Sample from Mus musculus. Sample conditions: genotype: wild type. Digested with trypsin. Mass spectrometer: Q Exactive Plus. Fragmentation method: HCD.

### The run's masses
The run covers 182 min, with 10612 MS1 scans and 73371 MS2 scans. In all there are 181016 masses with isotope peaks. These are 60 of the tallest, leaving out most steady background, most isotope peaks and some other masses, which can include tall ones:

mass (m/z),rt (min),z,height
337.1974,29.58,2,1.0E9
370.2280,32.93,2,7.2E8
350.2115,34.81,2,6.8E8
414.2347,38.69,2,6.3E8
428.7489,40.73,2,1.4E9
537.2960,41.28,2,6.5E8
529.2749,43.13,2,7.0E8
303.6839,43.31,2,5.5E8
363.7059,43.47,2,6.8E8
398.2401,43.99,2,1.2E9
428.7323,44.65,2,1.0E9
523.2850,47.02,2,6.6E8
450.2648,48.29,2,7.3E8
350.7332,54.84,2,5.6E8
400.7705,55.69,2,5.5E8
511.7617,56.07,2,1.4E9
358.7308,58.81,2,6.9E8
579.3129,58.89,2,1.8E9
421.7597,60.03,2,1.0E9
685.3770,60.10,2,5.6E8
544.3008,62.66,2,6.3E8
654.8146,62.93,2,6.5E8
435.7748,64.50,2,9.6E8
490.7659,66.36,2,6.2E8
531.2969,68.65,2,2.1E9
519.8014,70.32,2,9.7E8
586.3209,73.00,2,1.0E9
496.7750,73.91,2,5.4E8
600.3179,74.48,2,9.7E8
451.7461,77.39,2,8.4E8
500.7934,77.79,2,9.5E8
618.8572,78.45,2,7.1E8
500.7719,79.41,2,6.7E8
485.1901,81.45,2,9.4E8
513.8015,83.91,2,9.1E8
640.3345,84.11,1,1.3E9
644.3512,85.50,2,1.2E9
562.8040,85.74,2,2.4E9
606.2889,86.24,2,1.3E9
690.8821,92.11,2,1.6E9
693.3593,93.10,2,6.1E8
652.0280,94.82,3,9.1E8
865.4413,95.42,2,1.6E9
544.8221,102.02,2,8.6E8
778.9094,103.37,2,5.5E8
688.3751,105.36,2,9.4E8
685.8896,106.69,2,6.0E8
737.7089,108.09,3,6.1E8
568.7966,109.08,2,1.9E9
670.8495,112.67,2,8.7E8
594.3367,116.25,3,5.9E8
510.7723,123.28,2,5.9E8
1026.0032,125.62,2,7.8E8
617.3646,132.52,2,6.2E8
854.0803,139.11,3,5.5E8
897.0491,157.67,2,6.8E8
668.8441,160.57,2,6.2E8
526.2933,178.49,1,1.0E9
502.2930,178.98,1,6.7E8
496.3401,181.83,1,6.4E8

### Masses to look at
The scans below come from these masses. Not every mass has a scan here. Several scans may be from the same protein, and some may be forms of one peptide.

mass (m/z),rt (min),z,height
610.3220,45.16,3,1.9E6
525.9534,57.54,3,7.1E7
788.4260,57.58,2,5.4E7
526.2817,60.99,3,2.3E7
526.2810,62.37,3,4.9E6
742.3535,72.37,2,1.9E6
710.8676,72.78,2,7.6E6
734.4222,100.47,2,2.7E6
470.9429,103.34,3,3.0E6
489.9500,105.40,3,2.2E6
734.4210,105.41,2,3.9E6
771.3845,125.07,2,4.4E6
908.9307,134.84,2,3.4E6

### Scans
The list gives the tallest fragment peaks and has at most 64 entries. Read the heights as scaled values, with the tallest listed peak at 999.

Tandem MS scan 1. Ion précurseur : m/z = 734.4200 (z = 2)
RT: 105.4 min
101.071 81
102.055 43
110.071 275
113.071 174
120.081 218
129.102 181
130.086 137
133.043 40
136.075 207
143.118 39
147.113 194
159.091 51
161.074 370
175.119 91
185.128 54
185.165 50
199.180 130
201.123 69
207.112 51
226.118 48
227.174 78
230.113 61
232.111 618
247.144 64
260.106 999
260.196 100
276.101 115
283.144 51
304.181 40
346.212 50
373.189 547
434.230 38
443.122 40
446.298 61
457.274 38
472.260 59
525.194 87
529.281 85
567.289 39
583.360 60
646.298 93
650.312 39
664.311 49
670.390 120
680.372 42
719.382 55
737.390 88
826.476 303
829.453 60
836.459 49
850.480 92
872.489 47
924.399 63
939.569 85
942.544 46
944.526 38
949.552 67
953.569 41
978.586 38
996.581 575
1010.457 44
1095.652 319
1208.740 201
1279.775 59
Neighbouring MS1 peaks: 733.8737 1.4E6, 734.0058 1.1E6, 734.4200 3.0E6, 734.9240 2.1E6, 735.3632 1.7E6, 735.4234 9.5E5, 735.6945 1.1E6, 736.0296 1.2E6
What it could be:
1. (+57.02)-MALVGLGVSHSVLK [likely, 80%]
2. M(+57.02)ALVGLGVSHSVLK [unlikely, 5%]
The doubt is over which residue is modified.
Source protein: Cytochrome b-c1 complex subunit 2, mitochondrial (Uqcrc2, Q9DB77)
Ions assigned for the first candidate:
m/z 260.106: b2
m/z 232.111: a2
m/z 996.581: y10
m/z 373.189: b3
m/z 161.074: a1
m/z 1095.652: y11
m/z 826.476: y8
m/z 110.071: immonium H
m/z 1208.740: y12
m/z 147.113: y1
m/z 129.102: y1-18
m/z 130.086: y1-17
m/z 670.390: y6
m/z 260.196: y2
m/z 529.281: b5
m/z 939.569: y9
m/z 446.298: y4
m/z 583.360: y5
m/z 472.260: b4
m/z 1279.775: y13
m/z 185.128: int AL
m/z 978.586: y10-18

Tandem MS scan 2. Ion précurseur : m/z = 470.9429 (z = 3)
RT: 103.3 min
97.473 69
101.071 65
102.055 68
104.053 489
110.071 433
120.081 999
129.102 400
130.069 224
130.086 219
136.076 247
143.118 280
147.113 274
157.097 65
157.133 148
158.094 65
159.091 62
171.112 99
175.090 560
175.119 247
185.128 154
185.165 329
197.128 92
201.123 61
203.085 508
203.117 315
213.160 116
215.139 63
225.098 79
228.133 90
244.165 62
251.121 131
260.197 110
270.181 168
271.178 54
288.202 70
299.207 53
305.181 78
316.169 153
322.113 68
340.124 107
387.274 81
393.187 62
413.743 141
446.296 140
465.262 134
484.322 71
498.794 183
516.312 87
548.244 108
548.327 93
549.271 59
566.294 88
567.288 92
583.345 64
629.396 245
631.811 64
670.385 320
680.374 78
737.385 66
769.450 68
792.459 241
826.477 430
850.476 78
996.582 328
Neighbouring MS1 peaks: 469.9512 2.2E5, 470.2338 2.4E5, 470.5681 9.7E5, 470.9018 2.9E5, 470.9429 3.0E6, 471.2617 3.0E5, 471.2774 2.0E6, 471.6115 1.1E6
What it could be:
1. MALVGLGVSHSVLK [confident, 99%]
Source protein: Cytochrome b-c1 complex subunit 2, mitochondrial (Uqcrc2, Q9DB77)
Ions assigned:
m/z 175.090: a2
m/z 203.085: b2
m/z 104.053: immonium M
m/z 110.071: immonium H
m/z 826.477: y8
m/z 129.102: y1-18
m/z 185.165: int LV-28
m/z 996.582: y10
m/z 670.385: y6
m/z 143.118: int GL-28
m/z 147.113: y1
m/z 130.086: y1-17
m/z 498.794: y10^2
m/z 270.181: int LVG
m/z 185.128: int AL
m/z 316.169: b3
m/z 157.133: int AL-28
m/z 413.743: y8^2
m/z 446.296: y4
m/z 465.262: prec-17^3
m/z 213.160: int LV
m/z 260.197: y2
m/z 171.112: int GL
m/z 548.327: y11^2
m/z 228.133: int GLG
m/z 225.098: int SH
m/z 769.450: y7
m/z 157.097: int VG
m/z 215.139: y4-17^2

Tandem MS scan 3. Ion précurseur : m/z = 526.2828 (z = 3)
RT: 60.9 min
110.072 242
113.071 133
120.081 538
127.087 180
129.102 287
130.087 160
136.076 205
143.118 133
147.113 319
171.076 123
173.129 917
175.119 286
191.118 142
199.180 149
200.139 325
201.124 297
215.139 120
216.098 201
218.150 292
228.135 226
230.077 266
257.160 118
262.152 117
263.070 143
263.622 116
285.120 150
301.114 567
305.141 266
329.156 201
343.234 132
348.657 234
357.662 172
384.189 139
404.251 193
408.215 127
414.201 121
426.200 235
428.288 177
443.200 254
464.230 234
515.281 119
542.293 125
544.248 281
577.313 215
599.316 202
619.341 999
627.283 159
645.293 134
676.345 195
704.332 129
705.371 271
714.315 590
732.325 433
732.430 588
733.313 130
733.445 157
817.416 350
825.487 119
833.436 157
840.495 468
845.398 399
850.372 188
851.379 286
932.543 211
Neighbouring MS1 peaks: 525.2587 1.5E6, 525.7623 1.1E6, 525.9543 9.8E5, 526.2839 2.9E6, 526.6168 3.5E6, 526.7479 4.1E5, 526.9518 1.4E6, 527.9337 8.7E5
What it could be:
1. RGN(+0.98)NTTSLLSQSVAK [likely, 80%]
2. RGNN(+0.98)TTSLLSQSVAK [unlikely, 10%]
The doubt is over which residue is modified.
Source protein: Cytochrome b-c1 complex subunit 2, mitochondrial (Uqcrc2, Q9DB77)
Ions assigned for the first candidate:
m/z 619.341: y6
m/z 714.315: b7-18
m/z 732.430: y7
m/z 732.325: b7
m/z 200.139: y2-18
m/z 147.113: y1
m/z 201.124: y2-17
m/z 218.150: y2
m/z 129.102: y1-18
m/z 544.248: b5
m/z 443.200: b4
m/z 932.543: y9
m/z 329.156: b3
m/z 404.251: y4
m/z 357.662: b7-18^2
m/z 130.087: y1-17
m/z 627.283: b6-18
m/z 645.293: b6
m/z 704.332: a7
m/z 414.201: b8-18^2
m/z 515.281: y5-17
m/z 263.622: b5-18^2

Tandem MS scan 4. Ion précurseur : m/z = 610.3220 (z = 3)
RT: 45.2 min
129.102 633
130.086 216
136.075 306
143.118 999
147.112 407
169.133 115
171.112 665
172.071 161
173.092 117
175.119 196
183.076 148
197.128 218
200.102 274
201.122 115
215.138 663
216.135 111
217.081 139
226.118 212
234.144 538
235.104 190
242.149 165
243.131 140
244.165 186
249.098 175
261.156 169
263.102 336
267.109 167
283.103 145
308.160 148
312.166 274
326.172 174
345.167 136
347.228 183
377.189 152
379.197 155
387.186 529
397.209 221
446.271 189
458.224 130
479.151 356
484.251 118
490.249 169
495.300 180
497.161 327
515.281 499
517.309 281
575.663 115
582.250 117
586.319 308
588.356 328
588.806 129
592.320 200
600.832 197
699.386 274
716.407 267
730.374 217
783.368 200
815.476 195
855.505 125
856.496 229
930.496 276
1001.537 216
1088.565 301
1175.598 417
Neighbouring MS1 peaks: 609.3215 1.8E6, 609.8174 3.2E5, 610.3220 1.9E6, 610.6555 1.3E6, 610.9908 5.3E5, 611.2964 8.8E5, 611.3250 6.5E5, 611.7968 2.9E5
What it could be:
1. AVAQGNLSSADVQAAK(+57.02)NK [probable, 90%]
Source protein: Cytochrome b-c1 complex subunit 2, mitochondrial (Uqcrc2, Q9DB77)
Ions assigned:
m/z 143.118: a2
m/z 171.112: b2
m/z 129.102: y1-18
m/z 1175.598: y11
m/z 147.112: y1
m/z 1088.565: y10
m/z 517.309: y4
m/z 930.496: y8
m/z 699.386: y6-17
m/z 716.407: y6
m/z 730.374: y14^2
m/z 1001.537: y9
m/z 130.086: y1-17
m/z 815.476: y7
m/z 446.271: y3
m/z 261.156: y2
m/z 242.149: b3

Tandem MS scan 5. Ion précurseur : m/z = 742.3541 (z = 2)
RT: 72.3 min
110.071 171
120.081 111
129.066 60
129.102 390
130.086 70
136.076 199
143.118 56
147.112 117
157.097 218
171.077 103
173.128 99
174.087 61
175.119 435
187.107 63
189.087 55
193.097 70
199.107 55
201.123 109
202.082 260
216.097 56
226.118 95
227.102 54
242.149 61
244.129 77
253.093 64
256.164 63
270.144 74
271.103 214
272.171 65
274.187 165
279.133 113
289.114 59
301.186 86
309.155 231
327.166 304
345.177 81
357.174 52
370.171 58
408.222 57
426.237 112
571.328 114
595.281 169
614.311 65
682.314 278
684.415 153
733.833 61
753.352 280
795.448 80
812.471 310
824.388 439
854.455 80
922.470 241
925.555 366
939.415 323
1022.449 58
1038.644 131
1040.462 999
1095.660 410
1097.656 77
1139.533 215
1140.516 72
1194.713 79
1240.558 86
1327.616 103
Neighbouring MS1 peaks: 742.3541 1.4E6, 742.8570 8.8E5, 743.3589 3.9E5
What it could be:
1. GVSTVTDAASGTFDR [confident, 99%]
Source protein: BCAS3 microtubule associated cell migration factor (Bcas3, Q8CCN5)
Ions assigned:
m/z 1040.462: y10
m/z 824.388: y8
m/z 175.119: y1
m/z 129.102: a2
m/z 939.415: y9
m/z 327.166: b4-18
m/z 753.352: y7
m/z 682.314: y6
m/z 157.097: b2
m/z 1139.533: y11
m/z 595.281: y5
m/z 426.237: b5-18
m/z 120.081: immonium F
m/z 201.123: int TV
m/z 171.077: int ST-18
m/z 1327.616: y13
m/z 173.128: int TV-28
m/z 226.118: b3-18
m/z 345.177: b4
m/z 244.129: b3
m/z 187.107: int VS
m/z 1022.449: y10-18
m/z 216.097: int ASG
m/z 189.087: int ST

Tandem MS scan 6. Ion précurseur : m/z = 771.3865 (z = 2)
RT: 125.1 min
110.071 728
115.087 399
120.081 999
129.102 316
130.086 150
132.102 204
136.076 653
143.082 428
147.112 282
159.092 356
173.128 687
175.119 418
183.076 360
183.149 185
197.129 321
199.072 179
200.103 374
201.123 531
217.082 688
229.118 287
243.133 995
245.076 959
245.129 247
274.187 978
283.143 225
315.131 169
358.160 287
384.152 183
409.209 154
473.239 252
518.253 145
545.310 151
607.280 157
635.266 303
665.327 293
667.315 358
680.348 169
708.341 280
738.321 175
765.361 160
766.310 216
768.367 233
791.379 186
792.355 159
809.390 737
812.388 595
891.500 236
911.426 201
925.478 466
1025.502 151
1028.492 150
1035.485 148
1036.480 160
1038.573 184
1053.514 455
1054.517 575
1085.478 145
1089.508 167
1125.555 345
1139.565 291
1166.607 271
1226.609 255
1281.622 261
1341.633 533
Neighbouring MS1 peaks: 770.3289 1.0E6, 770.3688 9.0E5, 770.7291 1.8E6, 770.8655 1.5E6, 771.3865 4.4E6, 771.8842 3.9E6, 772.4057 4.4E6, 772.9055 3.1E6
What it could be:
1. AASGNLGHTPFLDEL [confident, 99%]
Source protein: Cytochrome b-c1 complex subunit 2, mitochondrial (Uqcrc2, Q9DB77)
Ions assigned:
m/z 120.081: immonium F
m/z 243.133: y2-18
m/z 809.390: b9
m/z 110.071: immonium H
m/z 1054.517: b11 13C
m/z 1053.514: b11
m/z 143.082: b2
m/z 115.087: a2
m/z 358.160: y3-18
m/z 708.341: b8
m/z 1166.607: b12
m/z 1281.622: b13
m/z 473.239: int PFLD
m/z 132.102: y1
m/z 791.379: b9-18
m/z 384.152: b5-17
m/z 680.348: a8
m/z 1036.480: b11-17
m/z 792.355: b9-17
m/z 1028.492: y9
m/z 518.253: b11-18^2

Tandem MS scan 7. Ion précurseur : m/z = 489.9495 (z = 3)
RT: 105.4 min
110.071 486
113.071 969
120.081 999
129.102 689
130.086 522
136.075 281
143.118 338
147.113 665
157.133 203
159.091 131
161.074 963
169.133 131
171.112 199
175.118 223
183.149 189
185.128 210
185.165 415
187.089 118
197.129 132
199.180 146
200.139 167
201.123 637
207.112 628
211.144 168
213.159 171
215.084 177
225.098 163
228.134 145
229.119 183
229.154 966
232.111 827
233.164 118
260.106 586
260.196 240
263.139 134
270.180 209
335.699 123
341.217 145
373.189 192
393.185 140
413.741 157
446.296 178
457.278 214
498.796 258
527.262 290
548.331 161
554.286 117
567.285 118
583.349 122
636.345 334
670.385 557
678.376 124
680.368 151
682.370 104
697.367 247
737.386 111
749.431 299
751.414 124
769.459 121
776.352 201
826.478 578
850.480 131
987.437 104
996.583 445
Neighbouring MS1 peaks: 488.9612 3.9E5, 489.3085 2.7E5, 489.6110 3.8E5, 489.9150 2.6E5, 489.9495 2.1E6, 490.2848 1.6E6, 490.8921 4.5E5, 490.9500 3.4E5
Compared with scan 2, the neutral mass is about 57.02 Da heavier. The peaks in common include scan 2's y4, y6, y7, y8, y8^2, y10, y10^2 and y11^2. Shifted by that mass: that scan's b2 to 260.106, b3 to 373.189.
What it could be:
1. (+57.02)-MALVGLGVSHSVLK [likely, 65%]
2. M(+57.02)ALVGLGVSHSVLK [unlikely, 5%]
The doubt is over which residue is modified.
Source protein: Cytochrome b-c1 complex subunit 2, mitochondrial (Uqcrc2, Q9DB77), if the peptide is right
Ions assigned for the first candidate:
m/z 161.074: a1
m/z 232.111: a2
m/z 129.102: y1-18
m/z 147.113: y1
m/z 260.106: b2
m/z 826.478: y8
m/z 670.385: y6
m/z 130.086: y1-17
m/z 110.071: immonium H
m/z 996.583: y10
m/z 498.796: y10^2
m/z 260.196: y2
m/z 270.180: int LVG
m/z 373.189: b3
m/z 446.296: y4
m/z 548.331: y11^2
m/z 413.741: y8^2
m/z 228.134: int GLG
m/z 341.217: int ALVG
m/z 335.699: y6^2
m/z 583.349: y5
m/z 769.459: y7

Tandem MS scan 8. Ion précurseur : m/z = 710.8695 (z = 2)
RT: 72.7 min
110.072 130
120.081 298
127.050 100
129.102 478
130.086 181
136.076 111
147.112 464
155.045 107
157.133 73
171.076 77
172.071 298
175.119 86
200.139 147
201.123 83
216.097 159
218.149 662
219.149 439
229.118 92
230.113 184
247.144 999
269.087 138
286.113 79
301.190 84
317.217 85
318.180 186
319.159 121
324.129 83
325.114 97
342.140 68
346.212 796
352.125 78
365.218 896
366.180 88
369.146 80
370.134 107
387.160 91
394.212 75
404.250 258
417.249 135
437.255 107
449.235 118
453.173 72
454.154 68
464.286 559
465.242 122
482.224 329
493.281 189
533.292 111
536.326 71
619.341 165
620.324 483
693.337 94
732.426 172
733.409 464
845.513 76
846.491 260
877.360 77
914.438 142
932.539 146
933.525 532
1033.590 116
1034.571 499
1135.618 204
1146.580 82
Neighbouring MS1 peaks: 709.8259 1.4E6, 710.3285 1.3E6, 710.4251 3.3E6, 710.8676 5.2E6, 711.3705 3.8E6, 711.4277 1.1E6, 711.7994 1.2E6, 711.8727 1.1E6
What it could be:
1. GNNTTSLLSQ(+0.98)SVAK [confident, 99%]
Source protein: Cytochrome b-c1 complex subunit 2, mitochondrial (Uqcrc2, Q9DB77)
Ions assigned:
m/z 218.149: y2
m/z 933.525: y9
m/z 1034.571: y10
m/z 620.324: y6
m/z 129.102: y1-18
m/z 733.409: y7
m/z 147.112: y1
m/z 172.071: b2
m/z 846.491: y8
m/z 404.250: y4
m/z 1135.618: y11
m/z 130.086: y1-17
m/z 200.139: y2-18
m/z 269.087: b3-17
m/z 533.292: y5
m/z 155.045: b2-17
m/z 370.134: b4-17
m/z 387.160: b4
m/z 317.217: y3
m/z 201.123: y2-17
m/z 286.113: b3

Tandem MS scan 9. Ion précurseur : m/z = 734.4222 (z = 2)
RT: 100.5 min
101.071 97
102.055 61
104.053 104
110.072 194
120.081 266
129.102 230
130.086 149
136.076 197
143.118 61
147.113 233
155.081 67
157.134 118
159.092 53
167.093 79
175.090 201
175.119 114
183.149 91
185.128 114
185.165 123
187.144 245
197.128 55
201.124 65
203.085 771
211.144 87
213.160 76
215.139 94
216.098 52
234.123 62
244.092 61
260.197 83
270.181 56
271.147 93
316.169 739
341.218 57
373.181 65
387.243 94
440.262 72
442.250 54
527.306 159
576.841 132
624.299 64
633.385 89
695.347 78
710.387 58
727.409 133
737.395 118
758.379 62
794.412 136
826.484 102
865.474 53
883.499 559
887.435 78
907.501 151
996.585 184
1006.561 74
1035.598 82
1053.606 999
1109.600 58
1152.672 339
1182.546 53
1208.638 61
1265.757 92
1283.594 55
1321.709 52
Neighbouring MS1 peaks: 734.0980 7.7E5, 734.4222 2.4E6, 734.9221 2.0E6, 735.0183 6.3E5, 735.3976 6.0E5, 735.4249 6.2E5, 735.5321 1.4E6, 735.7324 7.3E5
Relative to scan 2, the neutral mass is about 57.02 Da heavier. Shared peaks include scan 2's b2, b3, y1 and y2. Moved by the same mass, divided by the ion's charge: that scan's y6 to 727.409, y7 to 826.484, y8 to 883.499, y8^2 to 442.250, y10 to 1053.606.
What it could be:
1. MALVGLGVSH(+57.02)SVLK [likely, 70%]
Source protein: Cytochrome b-c1 complex subunit 2, mitochondrial (Uqcrc2, Q9DB77), if the peptide is right
Ions assigned:
m/z 1053.606: y10
m/z 203.085: b2
m/z 316.169: b3
m/z 883.499: y8
m/z 1152.672: y11
m/z 147.113: y1
m/z 129.102: y1-18
m/z 175.090: a2
m/z 110.072: immonium H
m/z 996.585: y9
m/z 527.306: y10^2
m/z 130.086: y1-17
m/z 727.409: y6
m/z 576.841: y11^2
m/z 185.165: int LV-28
m/z 157.134: int AL-28
m/z 185.128: int AL
m/z 104.053: immonium M
m/z 826.484: y7
m/z 1265.757: y12
m/z 633.385: y12^2
m/z 260.197: y2
m/z 1035.598: y10-18
m/z 213.160: int LV
m/z 1208.638: b12
m/z 710.387: y6-17
m/z 341.218: int ALVG
m/z 270.181: int LVG
m/z 442.250: y8^2

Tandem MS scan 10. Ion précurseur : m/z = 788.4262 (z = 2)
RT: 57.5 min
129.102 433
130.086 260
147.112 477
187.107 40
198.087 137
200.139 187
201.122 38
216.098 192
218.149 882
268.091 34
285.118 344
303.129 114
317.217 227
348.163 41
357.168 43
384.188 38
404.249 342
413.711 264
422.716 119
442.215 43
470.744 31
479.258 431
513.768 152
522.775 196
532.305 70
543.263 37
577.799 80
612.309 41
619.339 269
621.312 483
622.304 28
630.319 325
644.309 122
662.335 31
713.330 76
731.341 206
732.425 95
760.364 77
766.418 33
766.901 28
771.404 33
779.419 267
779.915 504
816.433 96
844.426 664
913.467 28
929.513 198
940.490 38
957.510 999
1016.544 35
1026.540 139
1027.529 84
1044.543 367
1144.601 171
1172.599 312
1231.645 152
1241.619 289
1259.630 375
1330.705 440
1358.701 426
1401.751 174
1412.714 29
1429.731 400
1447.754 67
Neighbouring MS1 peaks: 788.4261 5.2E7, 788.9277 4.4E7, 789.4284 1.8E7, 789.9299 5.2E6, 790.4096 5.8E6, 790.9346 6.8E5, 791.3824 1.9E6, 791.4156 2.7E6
Relative to scan 8, the neutral mass is about 155.11 Da heavier. Recurring here: that scan's y1, y2, y3 and y4.
What it could be:
1. RGNNTTSLLSQSVAK [confident, 99%]
Source protein: Cytochrome b-c1 complex subunit 2, mitochondrial (Uqcrc2, Q9DB77)
Ions assigned:
m/z 957.510: b9
m/z 218.149: y2
m/z 844.426: b8
m/z 779.915: prec-17^2
m/z 621.312: b12-18^2
m/z 147.112: y1
m/z 1330.705: a13
m/z 129.102: y1-18
m/z 479.258: b9^2
m/z 1358.701: b13
m/z 1429.731: b14
m/z 1259.630: b12
m/z 1044.543: b10
m/z 285.118: int SQS-18
m/z 404.249: y4
m/z 630.319: b12^2
m/z 1172.599: b11
m/z 1241.619: b12-18
m/z 619.339: y6
m/z 779.419: prec-18^2
m/z 413.711: b8-18^2
m/z 130.086: y1-17
m/z 317.217: y3
m/z 731.341: b7
m/z 929.513: a9
m/z 522.775: b10^2
m/z 216.098: int NT
m/z 200.139: y2-18
m/z 1144.601: a11
m/z 513.768: b10-18^2
m/z 1231.645: y12-17
m/z 1026.540: b10-18
m/z 198.087: int NT-18
m/z 644.309: b6
m/z 422.716: b8^2
m/z 303.129: int SQS
m/z 816.433: a8
m/z 732.425: y7
m/z 577.799: b11-18^2
m/z 713.330: b7-18
m/z 532.305: y5
m/z 442.215: b4
m/z 357.168: b7-18^2
m/z 187.107: int SV
m/z 201.122: y2-17
m/z 940.490: b9-17
m/z 543.263: b5
m/z 1016.544: a10
m/z 470.744: b9-17^2
m/z 1412.714: b14-17

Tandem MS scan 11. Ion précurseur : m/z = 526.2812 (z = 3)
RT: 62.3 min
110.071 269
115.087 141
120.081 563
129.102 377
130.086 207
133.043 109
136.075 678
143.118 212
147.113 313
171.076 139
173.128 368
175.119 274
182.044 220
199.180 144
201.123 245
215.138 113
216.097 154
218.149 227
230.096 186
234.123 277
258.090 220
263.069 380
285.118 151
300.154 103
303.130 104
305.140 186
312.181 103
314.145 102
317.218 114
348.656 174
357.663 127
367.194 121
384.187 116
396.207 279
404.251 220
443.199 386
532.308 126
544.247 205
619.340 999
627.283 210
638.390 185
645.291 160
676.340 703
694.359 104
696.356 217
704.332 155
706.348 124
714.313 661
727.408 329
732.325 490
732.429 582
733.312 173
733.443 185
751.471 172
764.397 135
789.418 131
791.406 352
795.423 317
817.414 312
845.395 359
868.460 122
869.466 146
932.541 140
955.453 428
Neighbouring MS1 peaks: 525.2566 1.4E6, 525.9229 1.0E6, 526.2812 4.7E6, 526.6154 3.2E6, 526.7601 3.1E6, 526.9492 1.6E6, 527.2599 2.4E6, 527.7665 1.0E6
Compared with scan 10, the neutral mass is about 0.98 Da heavier. Recurring here: scan 10's y1, y2, y3, y4, y5, y6 and y7. Moved by the same mass: that scan's b4 to 443.199, b5 to 544.247, b6 to 645.291, b7 to 732.325.
What it could be:
1. RGNN(+0.98)TTSLLSQSVAK [likely, 65%]
2. RGN(+0.98)NTTSLLSQSVAK [unlikely, 35%]
The doubt is over which residue is modified.
Source protein: Cytochrome b-c1 complex subunit 2, mitochondrial (Uqcrc2, Q9DB77)
Ions assigned for the first candidate:
m/z 619.340: y6
m/z 714.313: b7-18
m/z 732.429: y7
m/z 732.325: b7
m/z 443.199: b4
m/z 129.102: y1-18
m/z 147.113: y1
m/z 201.123: y2-17
m/z 218.149: y2
m/z 404.251: y4
m/z 627.283: b6-18
m/z 130.086: y1-17
m/z 544.247: b5
m/z 645.291: b6
m/z 704.332: a7
m/z 285.118: int SQS-18
m/z 932.541: y9
m/z 357.663: b7-18^2
m/z 532.308: y5
m/z 317.218: y3
m/z 303.130: int SQS
m/z 314.145: b6-18^2

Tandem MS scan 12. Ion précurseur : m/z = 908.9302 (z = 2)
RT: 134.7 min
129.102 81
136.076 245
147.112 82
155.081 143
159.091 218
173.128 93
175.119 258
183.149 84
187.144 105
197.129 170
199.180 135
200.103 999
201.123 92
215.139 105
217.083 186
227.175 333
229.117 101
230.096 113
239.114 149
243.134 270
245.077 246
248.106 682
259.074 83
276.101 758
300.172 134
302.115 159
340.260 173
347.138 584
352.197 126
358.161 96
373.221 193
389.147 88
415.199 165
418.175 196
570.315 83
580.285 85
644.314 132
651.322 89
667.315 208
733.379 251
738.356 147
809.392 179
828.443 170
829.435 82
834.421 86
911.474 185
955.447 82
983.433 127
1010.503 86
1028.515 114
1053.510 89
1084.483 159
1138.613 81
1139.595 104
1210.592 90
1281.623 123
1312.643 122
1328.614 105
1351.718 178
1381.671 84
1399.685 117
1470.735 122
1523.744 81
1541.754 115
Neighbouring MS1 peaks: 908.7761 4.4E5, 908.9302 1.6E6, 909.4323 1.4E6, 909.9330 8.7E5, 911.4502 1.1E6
Relative to scan 6, the neutral mass is about 275.09 Da heavier. The peaks in common include that scan's y9. Shifted by that mass: that scan's b2 to 418.175 (b4 here), b8 to 983.433 (b10 here), b9 to 1084.483 (b11 here), b11 to 1328.614 (b13 here).
What it could be:
1. (+57.02)-SMAASGNLGHTPFLDEL [possible, 55%]
2. SM(+57.02)AASGNLGHTPFLDEL [unlikely, 20%]
The doubt is over which residue is modified.
Source protein: Cytochrome b-c1 complex subunit 2, mitochondrial (Uqcrc2, Q9DB77), if the peptide is right
Ions assigned for the first candidate:
m/z 276.101: b2
m/z 248.106: a2
m/z 347.138: b3
m/z 243.134: y2-18
m/z 733.379: y6
m/z 418.175: b4
m/z 1084.483: b11
m/z 983.433: b10
m/z 1312.643: y12
m/z 1470.735: y14
m/z 1399.685: y13
m/z 1541.754: y15
m/z 1028.515: y9
m/z 1328.614: b13
m/z 358.161: y3-18
m/z 834.421: y7
m/z 1010.503: y9-18
m/z 1381.671: y13-18
m/z 955.447: a10
m/z 1523.744: y15-18

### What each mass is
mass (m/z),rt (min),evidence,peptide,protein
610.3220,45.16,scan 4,AVAQGNLSSADVQAAK(+57.02)NK,Uqcrc2
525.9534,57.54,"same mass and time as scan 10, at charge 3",RGNNTTSLLSQSVAK,Uqcrc2
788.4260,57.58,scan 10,RGNNTTSLLSQSVAK,Uqcrc2
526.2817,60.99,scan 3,RGN(+0.98)NTTSLLSQSVAK (site uncertain),Uqcrc2
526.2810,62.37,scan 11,RGNN(+0.98)TTSLLSQSVAK (site uncertain),Uqcrc2
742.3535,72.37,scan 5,GVSTVTDAASGTFDR,Bcas3
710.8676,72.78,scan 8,GNNTTSLLSQ(+0.98)SVAK,Uqcrc2
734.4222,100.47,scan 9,MALVGLGVSH(+57.02)SVLK (uncertain),"Uqcrc2, if the peptide is right"
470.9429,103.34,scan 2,MALVGLGVSHSVLK,Uqcrc2
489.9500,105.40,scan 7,(+57.02)-MALVGLGVSHSVLK (uncertain),"Uqcrc2, if the peptide is right"
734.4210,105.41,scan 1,(+57.02)-MALVGLGVSHSVLK (site uncertain),Uqcrc2
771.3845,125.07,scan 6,AASGNLGHTPFLDEL,Uqcrc2
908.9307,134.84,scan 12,(+57.02)-SMAASGNLGHTPFLDEL (uncertain),"Uqcrc2, if the peptide is right"

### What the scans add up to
- Scans 1, 2, 3, 4, 6, 8, 10 and 11: 5 peptides of Cytochrome b-c1 complex subunit 2, mitochondrial (Uqcrc2, Q9DB77). These scans cover residues 218-231, 301-315, 360-377 and 439-453 of its 453 residues. Scans 7, 9 and 12 may belong here too.